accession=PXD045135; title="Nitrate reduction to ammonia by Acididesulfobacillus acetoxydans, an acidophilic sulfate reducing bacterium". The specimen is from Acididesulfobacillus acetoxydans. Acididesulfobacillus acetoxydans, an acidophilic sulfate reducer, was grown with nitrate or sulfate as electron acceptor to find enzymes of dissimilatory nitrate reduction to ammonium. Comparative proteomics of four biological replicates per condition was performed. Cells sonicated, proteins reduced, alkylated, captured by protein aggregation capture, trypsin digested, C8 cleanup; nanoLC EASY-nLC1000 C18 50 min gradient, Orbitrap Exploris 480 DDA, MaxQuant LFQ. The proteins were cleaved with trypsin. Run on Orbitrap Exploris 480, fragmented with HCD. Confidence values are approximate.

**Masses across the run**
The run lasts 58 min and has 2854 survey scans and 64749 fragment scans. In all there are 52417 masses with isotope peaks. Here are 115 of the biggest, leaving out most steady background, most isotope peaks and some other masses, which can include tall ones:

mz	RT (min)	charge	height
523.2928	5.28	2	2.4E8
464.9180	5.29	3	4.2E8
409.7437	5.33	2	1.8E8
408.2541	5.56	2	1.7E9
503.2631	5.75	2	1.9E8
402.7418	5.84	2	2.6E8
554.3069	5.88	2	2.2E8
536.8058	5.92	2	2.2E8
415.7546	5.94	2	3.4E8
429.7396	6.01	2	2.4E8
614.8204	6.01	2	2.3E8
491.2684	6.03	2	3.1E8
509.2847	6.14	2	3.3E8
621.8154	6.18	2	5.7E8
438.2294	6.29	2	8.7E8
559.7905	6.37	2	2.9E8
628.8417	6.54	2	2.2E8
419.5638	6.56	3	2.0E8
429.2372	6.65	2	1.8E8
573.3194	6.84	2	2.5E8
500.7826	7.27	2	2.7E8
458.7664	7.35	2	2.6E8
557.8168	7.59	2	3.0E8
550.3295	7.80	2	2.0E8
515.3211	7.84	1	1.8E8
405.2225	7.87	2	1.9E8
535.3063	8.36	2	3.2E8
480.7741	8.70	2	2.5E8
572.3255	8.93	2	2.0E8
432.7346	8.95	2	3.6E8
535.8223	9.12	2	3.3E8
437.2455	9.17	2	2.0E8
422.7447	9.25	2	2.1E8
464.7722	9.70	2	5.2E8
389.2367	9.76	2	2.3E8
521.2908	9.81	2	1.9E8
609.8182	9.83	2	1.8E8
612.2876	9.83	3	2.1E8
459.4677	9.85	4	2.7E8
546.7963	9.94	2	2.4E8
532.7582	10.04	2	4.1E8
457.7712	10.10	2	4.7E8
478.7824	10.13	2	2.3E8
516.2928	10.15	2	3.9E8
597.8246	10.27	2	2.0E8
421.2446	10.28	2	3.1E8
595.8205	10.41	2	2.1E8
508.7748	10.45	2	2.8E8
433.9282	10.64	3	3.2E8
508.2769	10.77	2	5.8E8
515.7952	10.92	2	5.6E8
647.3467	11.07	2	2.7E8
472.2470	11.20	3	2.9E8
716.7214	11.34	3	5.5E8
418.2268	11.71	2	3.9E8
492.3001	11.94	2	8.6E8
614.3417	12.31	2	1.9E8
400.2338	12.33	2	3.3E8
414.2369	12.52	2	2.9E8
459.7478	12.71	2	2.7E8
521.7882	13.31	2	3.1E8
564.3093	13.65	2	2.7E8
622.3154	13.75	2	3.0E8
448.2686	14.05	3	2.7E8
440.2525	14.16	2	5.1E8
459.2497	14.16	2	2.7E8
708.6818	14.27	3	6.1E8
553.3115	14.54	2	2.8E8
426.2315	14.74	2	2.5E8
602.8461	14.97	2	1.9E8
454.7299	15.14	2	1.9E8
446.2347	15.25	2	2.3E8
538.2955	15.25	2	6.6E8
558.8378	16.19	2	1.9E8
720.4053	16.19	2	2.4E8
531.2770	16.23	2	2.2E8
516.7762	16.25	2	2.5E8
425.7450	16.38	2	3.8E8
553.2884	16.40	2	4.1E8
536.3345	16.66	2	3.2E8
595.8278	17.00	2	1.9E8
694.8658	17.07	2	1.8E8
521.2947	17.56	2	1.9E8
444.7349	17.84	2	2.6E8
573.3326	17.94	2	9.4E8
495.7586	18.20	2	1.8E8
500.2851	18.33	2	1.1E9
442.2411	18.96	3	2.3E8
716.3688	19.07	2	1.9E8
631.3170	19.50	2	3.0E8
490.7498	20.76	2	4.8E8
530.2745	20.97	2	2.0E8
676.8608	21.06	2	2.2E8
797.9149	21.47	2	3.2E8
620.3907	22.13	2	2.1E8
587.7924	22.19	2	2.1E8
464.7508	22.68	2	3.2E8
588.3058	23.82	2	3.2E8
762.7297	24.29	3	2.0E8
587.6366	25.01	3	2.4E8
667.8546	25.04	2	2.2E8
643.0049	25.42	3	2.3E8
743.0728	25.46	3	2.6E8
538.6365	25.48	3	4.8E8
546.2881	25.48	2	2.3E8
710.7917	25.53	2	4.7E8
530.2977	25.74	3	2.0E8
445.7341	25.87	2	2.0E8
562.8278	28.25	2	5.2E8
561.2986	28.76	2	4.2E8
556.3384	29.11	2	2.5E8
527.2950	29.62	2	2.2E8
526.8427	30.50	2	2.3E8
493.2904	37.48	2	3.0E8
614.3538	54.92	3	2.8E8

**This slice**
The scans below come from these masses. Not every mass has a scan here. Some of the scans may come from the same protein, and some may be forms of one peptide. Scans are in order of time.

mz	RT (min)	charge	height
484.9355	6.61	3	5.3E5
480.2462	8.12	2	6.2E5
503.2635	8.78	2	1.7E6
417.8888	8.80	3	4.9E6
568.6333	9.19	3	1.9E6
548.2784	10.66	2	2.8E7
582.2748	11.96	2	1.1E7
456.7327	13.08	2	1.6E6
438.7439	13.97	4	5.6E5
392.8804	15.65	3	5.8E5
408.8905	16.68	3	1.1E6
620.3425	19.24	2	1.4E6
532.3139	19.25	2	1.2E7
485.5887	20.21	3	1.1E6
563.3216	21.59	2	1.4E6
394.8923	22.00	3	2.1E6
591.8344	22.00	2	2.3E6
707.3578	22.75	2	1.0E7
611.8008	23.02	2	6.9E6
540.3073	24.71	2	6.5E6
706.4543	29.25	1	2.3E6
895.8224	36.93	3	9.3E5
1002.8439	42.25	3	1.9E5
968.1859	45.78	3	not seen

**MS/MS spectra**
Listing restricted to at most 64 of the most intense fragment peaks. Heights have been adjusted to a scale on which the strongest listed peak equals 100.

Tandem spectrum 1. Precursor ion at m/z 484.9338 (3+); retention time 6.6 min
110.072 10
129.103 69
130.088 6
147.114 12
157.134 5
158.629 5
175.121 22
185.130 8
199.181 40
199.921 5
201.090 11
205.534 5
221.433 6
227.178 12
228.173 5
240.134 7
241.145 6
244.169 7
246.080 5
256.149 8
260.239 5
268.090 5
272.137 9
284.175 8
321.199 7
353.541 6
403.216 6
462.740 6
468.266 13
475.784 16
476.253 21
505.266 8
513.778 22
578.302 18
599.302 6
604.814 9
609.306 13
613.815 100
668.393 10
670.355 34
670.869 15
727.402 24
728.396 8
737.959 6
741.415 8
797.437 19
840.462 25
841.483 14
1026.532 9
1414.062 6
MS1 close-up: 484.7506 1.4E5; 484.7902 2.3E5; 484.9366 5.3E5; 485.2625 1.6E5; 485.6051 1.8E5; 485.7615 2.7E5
Ions assigned: 147.11 -> y1, 668.39 -> y5, 797.44 -> y6, 1026.53 -> y8, 513.78 -> y8++, 578.30 -> y9++, 613.82 -> y10++, 670.36 -> y11++, 227.18 -> b2, 129.10 -> y1-H2O, 130.09 -> y1-NH3, 228.17 -> y2-H2O, 505.27 -> y8-NH3++, 604.81 -> y10-H2O++, 199.18 -> a2, 157.13 -> internal LA-CO, 185.13 -> internal LA, 201.09 -> internal AE, 110.07 -> imm(H)
Likeliest peptide: LLAETQEHERVK (0.99)

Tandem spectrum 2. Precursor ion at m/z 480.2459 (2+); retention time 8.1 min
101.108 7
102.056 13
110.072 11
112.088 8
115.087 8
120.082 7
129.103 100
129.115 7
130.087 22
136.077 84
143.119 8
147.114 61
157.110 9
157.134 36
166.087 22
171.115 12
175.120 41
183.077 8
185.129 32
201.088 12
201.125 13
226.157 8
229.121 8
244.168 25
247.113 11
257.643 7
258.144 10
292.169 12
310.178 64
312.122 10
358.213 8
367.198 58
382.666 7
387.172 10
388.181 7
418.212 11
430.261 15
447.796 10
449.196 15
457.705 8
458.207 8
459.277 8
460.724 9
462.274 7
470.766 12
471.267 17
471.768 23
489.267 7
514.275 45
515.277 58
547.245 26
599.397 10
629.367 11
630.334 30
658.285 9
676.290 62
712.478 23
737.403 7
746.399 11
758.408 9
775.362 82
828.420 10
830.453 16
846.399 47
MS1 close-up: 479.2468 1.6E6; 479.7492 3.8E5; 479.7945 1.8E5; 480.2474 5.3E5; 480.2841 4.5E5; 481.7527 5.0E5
Ions assigned: 175.12 -> y1, 418.21 -> y3, 547.25 -> y4, 676.29 -> y5, 775.36 -> y6, 388.18 -> y6++, 846.40 -> y7, 185.13 -> b2, 157.11 -> y1-H2O, 658.29 -> y5-H2O, 157.13 -> a2, 102.06 -> imm(E), 112.09 -> imm(R-NH3), 129.12 -> imm(R)
Likeliest peptide: LAVEENER (0.99)

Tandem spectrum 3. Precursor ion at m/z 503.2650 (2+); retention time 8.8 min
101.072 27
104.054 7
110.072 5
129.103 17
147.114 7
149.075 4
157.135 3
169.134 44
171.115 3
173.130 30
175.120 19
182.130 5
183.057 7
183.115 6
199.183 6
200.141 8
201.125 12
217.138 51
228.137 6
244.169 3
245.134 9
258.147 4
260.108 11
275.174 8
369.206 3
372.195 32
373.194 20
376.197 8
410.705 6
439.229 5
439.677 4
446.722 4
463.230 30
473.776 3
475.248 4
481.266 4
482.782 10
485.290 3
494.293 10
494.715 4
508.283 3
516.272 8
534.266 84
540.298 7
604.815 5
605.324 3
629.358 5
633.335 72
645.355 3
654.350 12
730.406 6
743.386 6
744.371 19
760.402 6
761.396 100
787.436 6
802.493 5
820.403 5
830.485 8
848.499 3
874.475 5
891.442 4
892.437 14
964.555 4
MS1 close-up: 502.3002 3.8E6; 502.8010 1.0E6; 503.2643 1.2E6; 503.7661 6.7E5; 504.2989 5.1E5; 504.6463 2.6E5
Ions assigned: 175.12 -> y1, 376.20 -> y3, 463.23 -> y4, 534.27 -> y5, 633.34 -> y6, 761.40 -> y7, 892.44 -> y8, 446.72 -> y8++, 245.13 -> b2, 373.19 -> b3, 744.37 -> b7, 743.39 -> y7-H2O, 372.20 -> y7-H2O++, 217.14 -> a2, 171.12 -> internal VA, 200.14 -> internal QV-CO, 228.14 -> internal QV, 258.15 -> internal VAS, 260.11 -> internal MQ, 101.07 -> imm(Q), 104.05 -> imm(M)
Likeliest peptide: LMQVASNSR (0.99)

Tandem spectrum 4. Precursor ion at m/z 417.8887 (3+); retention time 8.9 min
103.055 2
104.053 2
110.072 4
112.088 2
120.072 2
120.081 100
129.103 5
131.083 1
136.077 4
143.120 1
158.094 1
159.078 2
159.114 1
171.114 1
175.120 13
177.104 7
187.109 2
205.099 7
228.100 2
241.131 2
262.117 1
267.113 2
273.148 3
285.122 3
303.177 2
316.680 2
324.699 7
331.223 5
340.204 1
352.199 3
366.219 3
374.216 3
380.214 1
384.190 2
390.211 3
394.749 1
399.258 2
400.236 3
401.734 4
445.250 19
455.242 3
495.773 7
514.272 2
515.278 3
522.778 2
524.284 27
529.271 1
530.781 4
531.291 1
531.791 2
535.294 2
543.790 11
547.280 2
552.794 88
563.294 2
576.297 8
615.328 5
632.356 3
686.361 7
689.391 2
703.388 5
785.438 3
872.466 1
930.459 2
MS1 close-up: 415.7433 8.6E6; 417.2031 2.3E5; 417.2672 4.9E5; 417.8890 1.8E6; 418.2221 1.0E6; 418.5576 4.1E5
Ions assigned: 175.12 -> y1, 331.22 -> y2, 632.36 -> y5, 316.68 -> y5++, 703.39 -> y6, 352.20 -> y6++, 401.73 -> y7++, 445.25 -> y8++, 495.77 -> y9++, 524.28 -> y10++, 552.79 -> y11++, 205.10 -> b2, 262.12 -> b3, 158.09 -> y1-NH3, 514.27 -> y4-NH3, 615.33 -> y5-NH3, 686.36 -> y6-NH3, 785.44 -> y7-NH3, 872.47 -> y8-NH3, 515.28 -> y10-H2O++, 543.79 -> y11-H2O++, 177.10 -> a2, 131.08 -> internal GT-CO, 143.12 -> internal VA-CO, 159.08 -> internal GT, 159.11 -> internal SV-CO, 171.11 -> internal VA, 187.11 -> internal SV, 112.09 -> imm(R-NH3), 120.08 -> imm(F)
Likeliest peptide: FGGTSVATAERR (0.99)
Likely co-fragmented peptide: RDKYLMAQAR/3 at m/z 417.89, with 374.22 -> y3, 400.24 -> b3, 563.29 -> b4, 576.30 -> y5

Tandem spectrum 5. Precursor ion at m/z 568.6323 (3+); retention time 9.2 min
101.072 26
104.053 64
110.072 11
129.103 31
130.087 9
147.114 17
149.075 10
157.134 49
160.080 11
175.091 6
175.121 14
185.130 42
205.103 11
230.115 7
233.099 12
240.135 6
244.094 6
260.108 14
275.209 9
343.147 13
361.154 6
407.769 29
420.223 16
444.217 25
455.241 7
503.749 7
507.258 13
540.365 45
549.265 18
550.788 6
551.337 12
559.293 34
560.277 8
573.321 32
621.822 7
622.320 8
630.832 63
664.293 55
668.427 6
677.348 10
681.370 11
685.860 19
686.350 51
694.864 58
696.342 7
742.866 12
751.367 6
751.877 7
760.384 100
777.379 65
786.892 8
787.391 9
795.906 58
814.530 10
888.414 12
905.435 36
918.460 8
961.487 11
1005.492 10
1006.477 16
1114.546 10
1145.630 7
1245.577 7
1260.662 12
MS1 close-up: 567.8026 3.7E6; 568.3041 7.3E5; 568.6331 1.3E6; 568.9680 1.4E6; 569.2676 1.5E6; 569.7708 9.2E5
Ions assigned: 147.11 -> y1, 275.21 -> y2, 814.53 -> y7, 407.77 -> y7++, 1145.63 -> y10, 573.32 -> y10++, 1260.66 -> y11, 630.83 -> y11++, 694.86 -> y12++, 760.38 -> y13++, 507.26 -> y13+++, 795.91 -> y14++, 185.13 -> b2, 129.10 -> y1-H2O, 130.09 -> y1-NH3, 622.32 -> y11-NH3++, 685.86 -> y12-H2O++, 686.35 -> y12-NH3++, 751.88 -> y13-NH3++, 786.89 -> y14-H2O++, 787.39 -> y14-NH3++, 157.13 -> a2, 244.09 -> internal QD, 260.11 -> internal MQ, 101.07 -> imm(Q), 104.05 -> imm(M)
Likeliest peptide: LAMQDSEDVRGVQKK (0.99)
Likely co-fragmented peptide: MTQLDESSAR/2 at m/z 569.27, with 175.12 -> y1, 233.10 -> b2, 361.15 -> b3, 420.22 -> y4, 549.27 -> y5, 664.29 -> y6, 777.38 -> y7, 905.44 -> y8

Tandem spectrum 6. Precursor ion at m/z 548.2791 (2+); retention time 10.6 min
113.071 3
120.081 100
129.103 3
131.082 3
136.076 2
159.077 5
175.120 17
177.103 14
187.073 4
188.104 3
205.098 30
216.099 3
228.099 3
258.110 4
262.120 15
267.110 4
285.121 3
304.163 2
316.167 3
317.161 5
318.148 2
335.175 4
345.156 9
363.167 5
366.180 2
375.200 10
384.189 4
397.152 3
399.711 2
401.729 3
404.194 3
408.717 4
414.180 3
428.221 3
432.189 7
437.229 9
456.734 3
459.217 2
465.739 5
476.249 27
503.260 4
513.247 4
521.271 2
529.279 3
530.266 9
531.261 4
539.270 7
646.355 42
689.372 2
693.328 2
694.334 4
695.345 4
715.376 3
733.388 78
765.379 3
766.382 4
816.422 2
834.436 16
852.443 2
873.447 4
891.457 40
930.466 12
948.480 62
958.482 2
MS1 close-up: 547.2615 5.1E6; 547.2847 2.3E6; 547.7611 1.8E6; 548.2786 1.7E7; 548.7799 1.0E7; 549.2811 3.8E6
Compared with scan 4, this peptide measures about 156.10 Da lighter. Shared peaks include scan 4's b2, b3 and y1. Moved by the same mass: scan 4's y5 to 476.25 (y4 here).
Ions assigned: 175.12 -> y1, 304.16 -> y2, 375.20 -> y3, 476.25 -> y4, 646.36 -> y6, 733.39 -> y7, 834.44 -> y8, 891.46 -> y9, 948.48 -> y10, 205.10 -> b2, 262.12 -> b3, 363.17 -> b4, 459.22 -> y4-NH3, 529.28 -> y5-H2O, 715.38 -> y7-H2O, 816.42 -> y8-H2O, 408.72 -> y8-H2O++, 873.45 -> y9-H2O, 437.23 -> y9-H2O++, 930.47 -> y10-H2O, 465.74 -> y10-H2O++, 345.16 -> b4-H2O, 432.19 -> b5-H2O, 531.26 -> b6-H2O, 177.10 -> a2, 335.18 -> a4, 539.27 -> p-H2O++, 131.08 -> internal GT-CO, 159.08 -> internal GT, 216.10 -> internal GGT, 120.08 -> imm(F)
Likeliest peptide: FGGTSVATAER (0.99)

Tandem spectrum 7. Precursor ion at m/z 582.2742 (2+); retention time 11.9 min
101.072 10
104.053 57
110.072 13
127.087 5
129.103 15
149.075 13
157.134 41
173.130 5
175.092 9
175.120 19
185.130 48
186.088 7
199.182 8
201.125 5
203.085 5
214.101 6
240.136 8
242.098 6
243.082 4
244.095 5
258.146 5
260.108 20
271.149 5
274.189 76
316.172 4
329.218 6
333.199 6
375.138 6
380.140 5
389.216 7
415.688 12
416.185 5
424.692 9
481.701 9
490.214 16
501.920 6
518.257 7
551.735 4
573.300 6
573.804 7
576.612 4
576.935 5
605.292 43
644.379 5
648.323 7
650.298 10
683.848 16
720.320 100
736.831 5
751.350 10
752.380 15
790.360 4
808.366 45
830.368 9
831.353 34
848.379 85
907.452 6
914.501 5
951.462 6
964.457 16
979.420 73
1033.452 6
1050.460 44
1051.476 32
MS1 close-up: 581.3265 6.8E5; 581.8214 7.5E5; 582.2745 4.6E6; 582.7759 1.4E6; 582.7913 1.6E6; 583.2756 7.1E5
Compared with scan 5, the neutral mass is about 540.34 Da lighter. The peaks in common include that scan's b2. Moved by the same mass, divided by the ion's charge: scan 5's y7 to 274.19 (y2 here), y10 to 605.29 (y5 here), y11 to 720.32 (y6 here), y12++ to 424.69 (y7++ here), y13++ to 490.21 (y8++ here).
Ions assigned: 175.12 -> y1, 274.19 -> y2, 389.22 -> y3, 518.26 -> y4, 605.29 -> y5, 720.32 -> y6, 848.38 -> y7, 424.69 -> y7++, 979.42 -> y8, 490.21 -> y8++, 1050.46 -> y9, 185.13 -> b2, 316.17 -> b3, 830.37 -> y7-H2O, 831.35 -> y7-NH3, 415.69 -> y7-H2O++, 416.19 -> y7-NH3++, 481.70 -> y8-NH3++, 157.13 -> a2, 175.09 -> internal AM-CO, 203.09 -> internal AM, 244.10 -> internal QD, 260.11 -> internal MQ, 375.14 -> internal MQD, 101.07 -> imm(Q), 104.05 -> imm(M)
Likeliest peptide: LAMQDSEDVR (0.99)
Likely co-fragmented peptide: ISGVGTGTDAMR/2 at m/z 582.79, with 201.13 -> b2, 258.15 -> b3, 650.30 -> y6, 751.35 -> y7, 808.37 -> y8, 964.46 -> y10

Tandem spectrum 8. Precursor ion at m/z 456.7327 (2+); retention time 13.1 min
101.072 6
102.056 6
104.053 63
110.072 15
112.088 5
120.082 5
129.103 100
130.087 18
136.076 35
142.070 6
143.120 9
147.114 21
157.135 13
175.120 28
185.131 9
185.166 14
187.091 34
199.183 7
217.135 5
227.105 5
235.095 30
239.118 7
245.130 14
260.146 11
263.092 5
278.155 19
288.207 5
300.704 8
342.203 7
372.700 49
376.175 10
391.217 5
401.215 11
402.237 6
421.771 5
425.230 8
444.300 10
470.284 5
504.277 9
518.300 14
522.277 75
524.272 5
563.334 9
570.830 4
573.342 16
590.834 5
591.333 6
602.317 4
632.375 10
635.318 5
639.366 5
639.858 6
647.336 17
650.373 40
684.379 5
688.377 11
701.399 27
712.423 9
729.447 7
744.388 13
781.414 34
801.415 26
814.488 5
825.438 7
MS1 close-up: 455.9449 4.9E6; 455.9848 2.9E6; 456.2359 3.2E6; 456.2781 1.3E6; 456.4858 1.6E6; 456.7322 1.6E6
Ions assigned: 147.11 -> y1, 278.16 -> y2, 522.28 -> y4, 650.37 -> y5, 781.41 -> y6, 263.09 -> b2, 129.10 -> y1-H2O, 130.09 -> y1-NH3, 260.15 -> y2-H2O, 235.10 -> a2, 104.05 -> imm(M), 120.08 -> imm(F)
Likeliest peptide: MMKPFMK (0.99)

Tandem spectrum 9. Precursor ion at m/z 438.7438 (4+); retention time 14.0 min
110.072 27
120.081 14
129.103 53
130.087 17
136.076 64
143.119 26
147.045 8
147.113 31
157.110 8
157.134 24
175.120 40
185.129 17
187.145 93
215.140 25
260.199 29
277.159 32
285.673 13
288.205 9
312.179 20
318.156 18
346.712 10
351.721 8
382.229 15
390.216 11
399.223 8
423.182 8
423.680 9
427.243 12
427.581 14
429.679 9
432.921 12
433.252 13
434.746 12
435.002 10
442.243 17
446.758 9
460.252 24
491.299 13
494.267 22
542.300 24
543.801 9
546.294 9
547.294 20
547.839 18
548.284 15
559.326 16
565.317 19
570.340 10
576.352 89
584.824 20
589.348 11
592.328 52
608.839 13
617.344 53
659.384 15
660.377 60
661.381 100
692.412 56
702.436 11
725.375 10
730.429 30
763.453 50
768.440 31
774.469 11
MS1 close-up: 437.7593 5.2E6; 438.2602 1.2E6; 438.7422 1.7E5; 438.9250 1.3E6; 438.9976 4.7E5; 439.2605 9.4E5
Ions assigned: 175.12 -> y1, 312.18 -> y2, 725.38 -> y6, 157.11 -> y1-H2O, 110.07 -> imm(H)
Likeliest peptide: IKQEIGSASLDQGLHR (0.60)

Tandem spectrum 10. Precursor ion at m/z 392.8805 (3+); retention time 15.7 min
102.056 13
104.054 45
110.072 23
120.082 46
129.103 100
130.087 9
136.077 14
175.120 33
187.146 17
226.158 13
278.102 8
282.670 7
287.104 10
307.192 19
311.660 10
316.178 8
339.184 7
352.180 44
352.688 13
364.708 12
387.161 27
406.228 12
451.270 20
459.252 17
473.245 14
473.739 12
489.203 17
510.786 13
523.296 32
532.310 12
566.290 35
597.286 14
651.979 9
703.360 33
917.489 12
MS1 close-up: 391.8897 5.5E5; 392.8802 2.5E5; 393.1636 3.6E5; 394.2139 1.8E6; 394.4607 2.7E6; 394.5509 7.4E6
Ions assigned: 175.12 -> y1, 451.27 -> y3, 566.29 -> y4, 703.36 -> y5, 352.18 -> y5++, 917.49 -> y7, 459.25 -> y7++, 523.30 -> y8++, 104.05 -> imm(M), 110.07 -> imm(H), 136.08 -> imm(Y)
Likeliest peptide: MKTIHDYLR (0.99)

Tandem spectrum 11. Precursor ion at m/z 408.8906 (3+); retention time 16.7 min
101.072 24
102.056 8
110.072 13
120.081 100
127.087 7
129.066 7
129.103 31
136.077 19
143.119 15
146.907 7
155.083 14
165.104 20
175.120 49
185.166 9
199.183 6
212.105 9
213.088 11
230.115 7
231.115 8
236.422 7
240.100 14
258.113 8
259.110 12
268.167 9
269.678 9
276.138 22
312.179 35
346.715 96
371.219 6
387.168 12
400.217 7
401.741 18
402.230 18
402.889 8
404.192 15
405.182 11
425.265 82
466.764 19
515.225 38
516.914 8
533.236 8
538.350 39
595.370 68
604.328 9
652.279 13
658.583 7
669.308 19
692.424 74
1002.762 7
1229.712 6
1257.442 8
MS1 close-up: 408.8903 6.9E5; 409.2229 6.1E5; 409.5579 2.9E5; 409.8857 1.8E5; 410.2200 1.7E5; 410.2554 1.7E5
Ions assigned: 175.12 -> y1, 312.18 -> y2, 425.27 -> y3, 538.35 -> y4, 269.68 -> y4++, 595.37 -> y5, 692.42 -> y6, 346.72 -> y6++, 258.11 -> b2, 405.18 -> b3, 533.24 -> b4, 402.23 -> y7-NH3++, 240.10 -> b2-H2O, 387.17 -> b3-H2O, 515.23 -> b4-H2O, 669.31 -> b6-H2O, 101.07 -> a1, 230.12 -> a2, 402.89 -> p-H2O+++, 127.09 -> internal PG-CO, 155.08 -> internal PG, 268.17 -> internal PGI, 276.14 -> internal FQ, 102.06 -> imm(E), 110.07 -> imm(H), 120.08 -> imm(F)
Likeliest peptide: QEFQPGILHR (0.99)

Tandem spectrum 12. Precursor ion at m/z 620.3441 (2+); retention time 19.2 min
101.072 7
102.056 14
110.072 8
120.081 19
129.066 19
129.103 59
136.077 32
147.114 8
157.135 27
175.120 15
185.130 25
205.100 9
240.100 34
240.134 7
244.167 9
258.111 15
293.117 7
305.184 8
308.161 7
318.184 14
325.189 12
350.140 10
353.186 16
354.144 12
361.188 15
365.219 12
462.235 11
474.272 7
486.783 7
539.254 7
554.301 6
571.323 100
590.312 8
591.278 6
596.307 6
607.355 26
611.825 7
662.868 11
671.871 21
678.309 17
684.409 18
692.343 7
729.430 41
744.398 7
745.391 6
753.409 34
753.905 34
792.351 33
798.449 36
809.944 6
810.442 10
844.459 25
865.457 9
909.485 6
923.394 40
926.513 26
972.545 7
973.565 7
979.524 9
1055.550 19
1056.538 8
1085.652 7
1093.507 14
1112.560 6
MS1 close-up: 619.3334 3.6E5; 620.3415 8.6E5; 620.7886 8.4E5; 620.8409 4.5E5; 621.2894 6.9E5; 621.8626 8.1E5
Ions assigned: 175.12 -> y1, 361.19 -> y3, 474.27 -> y4, 571.32 -> y5, 684.41 -> y6, 798.45 -> y7, 926.51 -> y8, 1055.55 -> y9, 185.13 -> b2, 554.30 -> y5-NH3, 909.49 -> y8-NH3, 539.25 -> b5-NH3, 157.14 -> a2, 611.83 -> p-NH3++, 325.19 -> internal NLP, 101.07 -> imm(Q), 102.06 -> imm(E)
Likeliest peptide: ALEQNLPIGER (0.99)

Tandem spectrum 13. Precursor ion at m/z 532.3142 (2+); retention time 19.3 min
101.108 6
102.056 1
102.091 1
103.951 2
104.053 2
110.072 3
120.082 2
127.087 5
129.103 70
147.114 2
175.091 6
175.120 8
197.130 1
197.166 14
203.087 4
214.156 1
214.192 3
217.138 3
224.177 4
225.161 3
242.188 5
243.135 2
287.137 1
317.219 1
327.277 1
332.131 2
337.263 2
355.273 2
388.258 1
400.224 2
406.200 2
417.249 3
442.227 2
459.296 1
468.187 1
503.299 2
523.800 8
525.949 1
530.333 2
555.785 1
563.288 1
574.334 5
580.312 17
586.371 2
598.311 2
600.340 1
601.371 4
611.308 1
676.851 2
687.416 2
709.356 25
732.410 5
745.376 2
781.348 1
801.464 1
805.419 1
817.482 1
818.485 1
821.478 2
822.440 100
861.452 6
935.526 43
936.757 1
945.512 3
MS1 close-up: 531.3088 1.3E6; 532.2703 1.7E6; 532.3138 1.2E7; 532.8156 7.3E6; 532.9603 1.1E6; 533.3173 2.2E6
Ions assigned: 175.12 -> y1, 417.25 -> y3, 580.31 -> y4, 709.36 -> y5, 822.44 -> y6, 935.53 -> y7, 242.19 -> b2, 355.27 -> b3, 287.14 -> y2-NH3, 400.22 -> y3-NH3, 563.29 -> y4-NH3, 805.42 -> y6-NH3, 224.18 -> b2-H2O, 225.16 -> b2-NH3, 337.26 -> b3-H2O, 101.11 -> a1, 214.19 -> a2, 327.28 -> a3, 523.80 -> p-NH3++, 243.14 -> internal LE, 406.20 -> internal LEY, 102.06 -> imm(E)
Likeliest peptide: KILEYLER (0.99)
Likely co-fragmented peptide: AMEMAAAAGLK/2 at m/z 532.27, with 147.11 -> y1, 203.09 -> b2, 317.22 -> y3, 332.13 -> b3, 388.26 -> y4, 459.30 -> y5, 530.33 -> y6, 601.37 -> y7, 732.41 -> y8, 861.45 -> y9

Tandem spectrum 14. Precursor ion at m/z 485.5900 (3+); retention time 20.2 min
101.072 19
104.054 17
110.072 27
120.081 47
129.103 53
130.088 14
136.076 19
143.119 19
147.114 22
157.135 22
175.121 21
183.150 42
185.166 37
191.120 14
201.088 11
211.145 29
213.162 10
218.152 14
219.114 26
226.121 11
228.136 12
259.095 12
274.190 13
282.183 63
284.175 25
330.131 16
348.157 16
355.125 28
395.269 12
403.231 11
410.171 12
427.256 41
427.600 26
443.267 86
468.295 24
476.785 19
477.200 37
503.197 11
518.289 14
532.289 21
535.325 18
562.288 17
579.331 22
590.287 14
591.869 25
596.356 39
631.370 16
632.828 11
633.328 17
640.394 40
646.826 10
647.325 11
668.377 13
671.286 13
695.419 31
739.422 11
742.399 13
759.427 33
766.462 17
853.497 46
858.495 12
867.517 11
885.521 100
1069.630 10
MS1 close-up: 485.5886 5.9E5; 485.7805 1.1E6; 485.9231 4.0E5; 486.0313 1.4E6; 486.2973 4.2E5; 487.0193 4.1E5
Ions assigned: 147.11 -> y1, 284.18 -> y2, 468.30 -> y4, 596.36 -> y5, 695.42 -> y6, 766.46 -> y7, 853.50 -> y8, 427.26 -> y8++, 476.79 -> y9++, 503.20 -> b4, 129.10 -> y1-H2O, 130.09 -> y1-NH3, 579.33 -> y5-NH3, 355.13 -> b3-NH3, 671.29 -> b6-H2O, 101.07 -> a1, 104.05 -> imm(M), 110.07 -> imm(H)
Likeliest peptide: QENMVSAVQALHK (0.99)
Likely co-fragmented peptide: FAEEIAPLAIPQKKGEAK/4 at m/z 485.78, with 218.15 -> y2, 219.11 -> b2, 348.16 -> b3, 477.20 -> b4, 590.29 -> b5, 885.52 -> y8

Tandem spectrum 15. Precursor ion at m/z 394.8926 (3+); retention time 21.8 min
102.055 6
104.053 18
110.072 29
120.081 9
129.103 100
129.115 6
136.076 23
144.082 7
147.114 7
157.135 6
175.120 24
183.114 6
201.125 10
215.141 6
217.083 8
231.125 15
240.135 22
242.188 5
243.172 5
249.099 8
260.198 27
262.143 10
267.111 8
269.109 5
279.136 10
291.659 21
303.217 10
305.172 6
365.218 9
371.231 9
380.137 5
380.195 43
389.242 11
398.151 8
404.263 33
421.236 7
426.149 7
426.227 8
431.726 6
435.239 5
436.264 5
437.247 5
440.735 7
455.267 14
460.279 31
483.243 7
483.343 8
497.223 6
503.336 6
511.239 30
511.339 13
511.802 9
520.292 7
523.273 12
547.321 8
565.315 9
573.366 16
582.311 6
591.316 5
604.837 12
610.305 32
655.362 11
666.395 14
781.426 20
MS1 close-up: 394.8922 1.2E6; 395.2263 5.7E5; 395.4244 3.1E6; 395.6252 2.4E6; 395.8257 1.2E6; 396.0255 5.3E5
Ions assigned: 260.20 -> y2, 389.24 -> y3, 460.28 -> y4, 573.37 -> y5, 380.20 -> b3, 511.24 -> b4, 610.31 -> b5, 242.19 -> y2-H2O, 243.17 -> y2-NH3, 371.23 -> y3-H2O, 215.14 -> a2, 483.24 -> a4, 582.31 -> a5, 398.15 -> internal EHM, 497.22 -> internal EHMV, 102.06 -> imm(E), 104.05 -> imm(M), 110.07 -> imm(H)
Likeliest peptide: LEHMVLAEKL (0.99)
Likely co-fragmented peptide: GKHIEVTDALKDYVTKR/5 at m/z 395.42, with 175.12 -> y1, 303.22 -> y2, 404.26 -> y3, 503.34 -> y4, 565.32 -> b5, 666.40 -> y5, 781.43 -> y6

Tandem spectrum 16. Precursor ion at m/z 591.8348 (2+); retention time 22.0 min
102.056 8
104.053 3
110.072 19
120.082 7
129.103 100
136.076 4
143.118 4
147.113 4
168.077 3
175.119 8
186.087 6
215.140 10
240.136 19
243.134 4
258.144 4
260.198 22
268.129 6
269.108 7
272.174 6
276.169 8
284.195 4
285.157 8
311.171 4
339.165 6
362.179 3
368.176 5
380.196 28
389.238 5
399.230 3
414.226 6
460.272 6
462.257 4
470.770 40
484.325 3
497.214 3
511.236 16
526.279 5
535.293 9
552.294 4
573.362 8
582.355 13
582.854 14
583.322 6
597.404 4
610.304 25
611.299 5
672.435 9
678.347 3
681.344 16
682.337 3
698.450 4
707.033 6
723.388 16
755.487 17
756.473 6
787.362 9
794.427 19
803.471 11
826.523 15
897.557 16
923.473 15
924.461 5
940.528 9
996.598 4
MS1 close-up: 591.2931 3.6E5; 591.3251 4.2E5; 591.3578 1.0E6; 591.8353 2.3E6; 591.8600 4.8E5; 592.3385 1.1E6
Same neutral mass as scan 15, at another charge and at about the same time. Shared peaks include that scan's b3, b4, b5, y2, y3, y4 and y5.
Ions assigned: 260.20 -> y2, 389.24 -> y3, 460.27 -> y4, 573.36 -> y5, 672.44 -> y6, 803.47 -> y7, 940.53 -> y8, 470.77 -> y8++, 535.29 -> y9++, 243.13 -> b2, 380.20 -> b3, 511.24 -> b4, 610.30 -> b5, 723.39 -> b6, 794.43 -> b7, 923.47 -> b8, 526.28 -> b9++, 462.26 -> y8-NH3++, 362.18 -> b3-H2O, 215.14 -> a2, 583.32 -> p-NH3++, 240.14 -> internal EK-H2O, 258.14 -> internal EK, 269.11 -> internal HM, 284.20 -> internal VLA, 368.18 -> internal HMV, 102.06 -> imm(E), 104.05 -> imm(M), 110.07 -> imm(H)
Likeliest peptide: LEHMVLAEKL (0.99)

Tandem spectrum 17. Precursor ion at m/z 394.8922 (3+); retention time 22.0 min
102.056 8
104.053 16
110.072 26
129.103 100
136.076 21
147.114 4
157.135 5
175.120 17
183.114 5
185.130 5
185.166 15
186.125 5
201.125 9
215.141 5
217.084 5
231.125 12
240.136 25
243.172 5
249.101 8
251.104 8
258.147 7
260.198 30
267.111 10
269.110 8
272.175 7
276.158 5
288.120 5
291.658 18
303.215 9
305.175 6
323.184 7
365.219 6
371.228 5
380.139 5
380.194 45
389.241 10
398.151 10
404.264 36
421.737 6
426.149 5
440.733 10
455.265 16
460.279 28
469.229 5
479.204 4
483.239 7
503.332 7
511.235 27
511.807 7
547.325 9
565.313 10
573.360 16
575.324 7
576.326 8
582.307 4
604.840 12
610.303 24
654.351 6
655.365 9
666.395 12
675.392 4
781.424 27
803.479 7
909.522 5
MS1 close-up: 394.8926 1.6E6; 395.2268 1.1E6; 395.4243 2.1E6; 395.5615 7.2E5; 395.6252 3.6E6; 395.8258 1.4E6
Same neutral mass as scan 16, at another charge and at about the same time. The peaks in common include that scan's b3, b4, b5, y2, y3, y4, y5 and y7.
Ions assigned: 260.20 -> y2, 389.24 -> y3, 460.28 -> y4, 573.36 -> y5, 803.48 -> y7, 380.19 -> b3, 511.24 -> b4, 610.30 -> b5, 243.17 -> y2-NH3, 371.23 -> y3-H2O, 215.14 -> a2, 483.24 -> a4, 582.31 -> a5, 380.14 -> internal EHM-H2O, 398.15 -> internal EHM, 102.06 -> imm(E), 104.05 -> imm(M), 110.07 -> imm(H)
Likeliest peptide: LEHMVLAEKL (0.99)
Likely co-fragmented peptide: GKHIEVTDALKDYVTKR/5 at m/z 395.42, with 175.12 -> y1, 186.13 -> b2, 303.22 -> y2, 323.18 -> b3, 404.26 -> y3, 503.33 -> y4, 565.31 -> b5, 666.40 -> y5, 781.42 -> y6, 909.52 -> y7

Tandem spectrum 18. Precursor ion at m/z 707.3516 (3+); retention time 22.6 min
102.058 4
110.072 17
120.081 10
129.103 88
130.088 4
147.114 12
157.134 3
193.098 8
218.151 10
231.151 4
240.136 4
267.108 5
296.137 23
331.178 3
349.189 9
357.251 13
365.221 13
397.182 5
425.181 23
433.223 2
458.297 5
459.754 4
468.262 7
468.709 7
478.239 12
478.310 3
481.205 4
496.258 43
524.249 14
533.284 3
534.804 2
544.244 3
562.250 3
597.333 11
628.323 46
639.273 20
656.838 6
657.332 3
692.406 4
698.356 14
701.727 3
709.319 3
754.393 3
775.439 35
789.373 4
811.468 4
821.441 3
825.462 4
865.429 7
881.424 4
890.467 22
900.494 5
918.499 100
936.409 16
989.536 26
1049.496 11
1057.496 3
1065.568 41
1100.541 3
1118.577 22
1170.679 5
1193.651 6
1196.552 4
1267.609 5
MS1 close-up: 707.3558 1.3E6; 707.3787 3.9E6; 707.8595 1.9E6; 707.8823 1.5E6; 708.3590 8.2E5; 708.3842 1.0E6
Ions assigned: 865.43 -> y8, 433.22 -> y8++, 789.37 -> y14++, 881.42 -> y16++, 240.14 -> b2-H2O, 110.07 -> imm(H), 120.08 -> imm(F)
Likeliest peptide: EKTPSPYAFSFPEAHQAGR (0.60)
Likely co-fragmented peptide: TGHEVDPAEIFAK/2 at m/z 707.36, with 147.11 -> y1, 218.15 -> y2, 296.14 -> b3, 365.22 -> y3, 425.18 -> b4, 524.25 -> b5, 639.27 -> b6, 775.44 -> y7, 890.47 -> y8, 936.41 -> b9, 989.54 -> y9, 1049.50 -> b10, 1118.58 -> y10, 1196.55 -> b11

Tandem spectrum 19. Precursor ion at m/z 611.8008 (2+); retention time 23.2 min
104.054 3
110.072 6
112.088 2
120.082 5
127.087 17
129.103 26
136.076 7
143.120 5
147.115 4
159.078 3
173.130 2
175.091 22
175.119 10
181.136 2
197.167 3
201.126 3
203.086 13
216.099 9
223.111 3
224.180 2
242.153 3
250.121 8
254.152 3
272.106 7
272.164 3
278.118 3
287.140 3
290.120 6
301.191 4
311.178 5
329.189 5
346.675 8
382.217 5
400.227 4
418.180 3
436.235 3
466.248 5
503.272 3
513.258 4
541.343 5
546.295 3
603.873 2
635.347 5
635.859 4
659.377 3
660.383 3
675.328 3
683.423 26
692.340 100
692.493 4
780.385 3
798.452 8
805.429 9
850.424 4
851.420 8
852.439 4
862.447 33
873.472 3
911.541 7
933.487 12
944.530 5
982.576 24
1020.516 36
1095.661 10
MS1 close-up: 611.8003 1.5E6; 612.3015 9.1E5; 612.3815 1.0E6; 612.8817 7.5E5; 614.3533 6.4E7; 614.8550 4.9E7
Ions assigned: 175.12 -> y1, 466.25 -> y4, 692.34 -> y6, 346.68 -> y6++, 805.43 -> y7, 862.45 -> y8, 933.49 -> y9, 1020.52 -> y10, 203.09 -> b2, 290.12 -> b3, 418.18 -> b5, 675.33 -> y6-NH3, 272.11 -> b3-H2O, 513.26 -> b6-H2O, 175.09 -> a2, 159.08 -> internal SA, 216.10 -> internal SAG, 242.15 -> internal AGL, 104.05 -> imm(M), 112.09 -> imm(R-NH3), 120.08 -> imm(F)
Likeliest peptide: AMSAGLPESFGR (0.99)
Likely co-fragmented peptide: KLALDPNLIAR/2 at m/z 612.38, with 683.42 -> y6, 798.45 -> y7, 911.54 -> y8, 982.58 -> y9, 1095.66 -> y10

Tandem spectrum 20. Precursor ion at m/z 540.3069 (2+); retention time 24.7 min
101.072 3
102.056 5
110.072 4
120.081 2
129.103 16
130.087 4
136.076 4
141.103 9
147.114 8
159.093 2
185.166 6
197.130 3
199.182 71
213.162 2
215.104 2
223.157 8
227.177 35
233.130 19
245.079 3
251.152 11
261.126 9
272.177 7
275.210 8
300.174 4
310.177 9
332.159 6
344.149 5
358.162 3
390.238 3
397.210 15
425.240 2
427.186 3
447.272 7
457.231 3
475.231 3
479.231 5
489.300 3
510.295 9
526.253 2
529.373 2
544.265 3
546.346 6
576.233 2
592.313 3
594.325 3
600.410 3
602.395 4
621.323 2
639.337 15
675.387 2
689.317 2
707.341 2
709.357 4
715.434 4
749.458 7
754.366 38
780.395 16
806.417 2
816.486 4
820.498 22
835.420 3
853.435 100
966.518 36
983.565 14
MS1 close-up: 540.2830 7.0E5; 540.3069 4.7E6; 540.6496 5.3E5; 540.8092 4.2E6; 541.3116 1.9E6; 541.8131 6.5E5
Ions assigned: 147.11 -> y1, 310.18 -> y2, 397.21 -> y3, 510.30 -> y4, 639.34 -> y5, 754.37 -> y6, 853.44 -> y7, 966.52 -> y8, 227.18 -> b2, 129.10 -> y1-H2O, 130.09 -> y1-NH3, 621.32 -> y5-H2O, 835.42 -> y7-H2O, 199.18 -> a2, 185.17 -> internal LV-CO, 213.16 -> internal LV, 215.10 -> internal VD, 245.08 -> internal DE, 344.15 -> internal VDE, 358.16 -> internal DEL, 457.23 -> internal LVDE, 102.06 -> imm(E), 136.08 -> imm(Y)
Likeliest peptide: ILVDELSYK (0.99)
Likely co-fragmented peptide: HIPVVEQTDAGLLVK/3 at m/z 540.31, with 251.15 -> b2, 447.27 -> b4, 529.37 -> y5, 546.35 -> b5, 600.41 -> y6, 675.39 -> b6, 715.43 -> y7, 816.49 -> y8

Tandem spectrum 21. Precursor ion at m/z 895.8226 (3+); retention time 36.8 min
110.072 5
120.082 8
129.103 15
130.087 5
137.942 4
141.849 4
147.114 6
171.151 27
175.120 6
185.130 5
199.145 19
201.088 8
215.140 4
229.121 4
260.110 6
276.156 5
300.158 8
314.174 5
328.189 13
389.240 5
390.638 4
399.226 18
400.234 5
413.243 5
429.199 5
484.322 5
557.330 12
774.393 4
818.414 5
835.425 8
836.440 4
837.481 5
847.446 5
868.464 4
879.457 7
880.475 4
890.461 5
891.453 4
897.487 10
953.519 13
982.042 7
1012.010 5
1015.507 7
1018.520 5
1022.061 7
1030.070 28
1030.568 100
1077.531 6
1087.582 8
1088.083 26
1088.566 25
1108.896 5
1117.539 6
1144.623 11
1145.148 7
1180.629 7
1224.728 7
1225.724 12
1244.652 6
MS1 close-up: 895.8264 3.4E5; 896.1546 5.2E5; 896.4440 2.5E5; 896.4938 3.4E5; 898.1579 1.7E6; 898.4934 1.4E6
Ions assigned: 147.11 -> y1, 276.16 -> y2, 389.24 -> y3, 557.33 -> y5, 1224.73 -> y11, 1030.07 -> y19++, 1087.58 -> y20++, 199.15 -> b2, 328.19 -> b3, 399.23 -> b4, 129.10 -> y1-H2O, 130.09 -> y1-NH3, 897.49 -> b17-H2O++, 171.15 -> a2, 300.16 -> internal VEA, 314.17 -> internal EAL, 413.24 -> internal VEAL, 429.20 -> internal EALD, 120.08 -> imm(F)
Likeliest peptide: VVEALDPGTMTYALPRPAVFPALEK (0.90)

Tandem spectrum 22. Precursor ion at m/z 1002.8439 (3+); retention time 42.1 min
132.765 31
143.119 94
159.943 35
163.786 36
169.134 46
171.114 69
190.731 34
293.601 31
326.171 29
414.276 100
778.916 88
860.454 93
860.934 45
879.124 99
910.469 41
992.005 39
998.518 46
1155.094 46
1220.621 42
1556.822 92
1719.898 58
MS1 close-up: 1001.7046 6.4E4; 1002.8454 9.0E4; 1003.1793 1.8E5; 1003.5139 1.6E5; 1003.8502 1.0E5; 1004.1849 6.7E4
Ions assigned: 414.28 -> y4, 1556.82 -> y14, 778.92 -> y14++, 1719.90 -> y15, 860.45 -> y15++, 1155.09 -> y21++, 171.11 -> b2, 143.12 -> a2
Likeliest peptide: GLSDPVEGGNVYVYPFSIDHGFELPLGK (0.60)

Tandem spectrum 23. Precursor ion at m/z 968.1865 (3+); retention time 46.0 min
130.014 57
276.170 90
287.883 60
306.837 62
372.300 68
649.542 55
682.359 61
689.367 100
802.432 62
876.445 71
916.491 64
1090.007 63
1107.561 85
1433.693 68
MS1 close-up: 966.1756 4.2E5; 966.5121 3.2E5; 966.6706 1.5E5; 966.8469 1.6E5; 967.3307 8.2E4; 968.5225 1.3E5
Ions assigned: 276.17 -> y2, 689.37 -> y7, 802.43 -> y8, 916.49 -> y9, 1433.69 -> b12
Likeliest peptide: YIDEKLLDSIDQVQQVVNLGAGLDTR (0.60)

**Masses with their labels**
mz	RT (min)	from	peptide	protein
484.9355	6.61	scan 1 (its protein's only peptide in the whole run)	LLAETQEHERVK	Ammonium transporter (A0A8S0VVF7) (rests on one peptide)
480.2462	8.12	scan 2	LAVEENER	Stage 0 sporulation protein A homolog (A0A8S0VX02)
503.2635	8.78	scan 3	LMQVASNSR	mfd
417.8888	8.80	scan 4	FGGTSVATAERR	Aspartokinase (A0A8S0X0D5)
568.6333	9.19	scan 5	LAMQDSEDVRGVQKK	Aspartokinase (A0A8S0X0D5)
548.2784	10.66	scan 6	FGGTSVATAER	Aspartokinase (A0A8S0X0D5)
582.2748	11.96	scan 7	LAMQDSEDVR	Aspartokinase (A0A8S0X0D5)
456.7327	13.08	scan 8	MMKPFMK	S-adenosyl-L-methionine-dependent methyltransferase (A0A8S0X6D3)
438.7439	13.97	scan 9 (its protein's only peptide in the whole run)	IKQEIGSASLDQGLHR (uncertain)	DUF445 domain-containing protein (A0A8S0WEV0), if the peptide is right (rests on one peptide)
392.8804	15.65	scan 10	MKTIHDYLR	mfd
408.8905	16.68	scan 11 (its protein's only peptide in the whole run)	QEFQPGILHR	Calycin-like (A0A8S0X344) (rests on one peptide)
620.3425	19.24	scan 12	ALEQNLPIGER	S-adenosyl-L-methionine-dependent methyltransferase (A0A8S0X6D3)
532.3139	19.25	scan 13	KILEYLER	Aspartokinase (A0A8S0X0D5)
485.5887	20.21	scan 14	QENMVSAVQALHK	Aspartokinase (A0A8S0X0D5)
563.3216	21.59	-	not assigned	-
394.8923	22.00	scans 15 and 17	LEHMVLAEKL	S-adenosyl-L-methionine-dependent methyltransferase (A0A8S0X6D3)
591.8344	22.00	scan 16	LEHMVLAEKL	S-adenosyl-L-methionine-dependent methyltransferase (A0A8S0X6D3)
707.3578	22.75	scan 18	EKTPSPYAFSFPEAHQAGR (uncertain)	3-hydroxyacyl-CoA dehydrogenase, NAD binding domain protein (A0A8S0WYR0), if the peptide is right
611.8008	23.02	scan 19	AMSAGLPESFGR	3-hydroxyacyl-CoA dehydrogenase, NAD binding domain protein (A0A8S0WYR0)
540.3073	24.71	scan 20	ILVDELSYK	S-adenosyl-L-methionine-dependent methyltransferase (A0A8S0X6D3)
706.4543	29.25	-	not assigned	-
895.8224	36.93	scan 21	VVEALDPGTMTYALPRPAVFPALEK	3-hydroxyacyl-CoA dehydrogenase, NAD binding domain protein (A0A8S0WYR0)
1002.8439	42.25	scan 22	GLSDPVEGGNVYVYPFSIDHGFELPLGK (uncertain)	mfd, if the peptide is right
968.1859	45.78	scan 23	YIDEKLLDSIDQVQQVVNLGAGLDTR (uncertain)	S-adenosyl-L-methionine-dependent methyltransferase (A0A8S0X6D3), if the peptide is right

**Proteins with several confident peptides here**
- Scans 3 and 10: 2 peptides of Transcription-repair-coupling factor (mfd, A0A8S0XAI6). These scans cover residues 1-9 and 1124-1132 of its 1179 residues. Scan 22 may belong here too.
- Scans 4, 5, 6, 7, 13 and 14: 6 peptides of Aspartokinase (DEACI_0976, A0A8S0X0D5). These scans cover residues 8-19, 125-132, 278-292 and 390-402 of its 408 residues.
- Scans 8, 12, 15, 16, 17 and 20: 4 peptides of S-adenosyl-L-methionine-dependent methyltransferase (DEACI_2811, A0A8S0X6D3). These scans cover residues 82-101, 113-119 and 343-352 of its 352 residues. Scan 23 may belong here too.
- Scans 19 and 21: 2 peptides of 3-hydroxyacyl-CoA dehydrogenase, NAD binding domain protein (DEACI_1576, A0A8S0WYR0). These scans cover residues 141-152 and 312-336 of its 795 residues. Scan 18 may belong here too.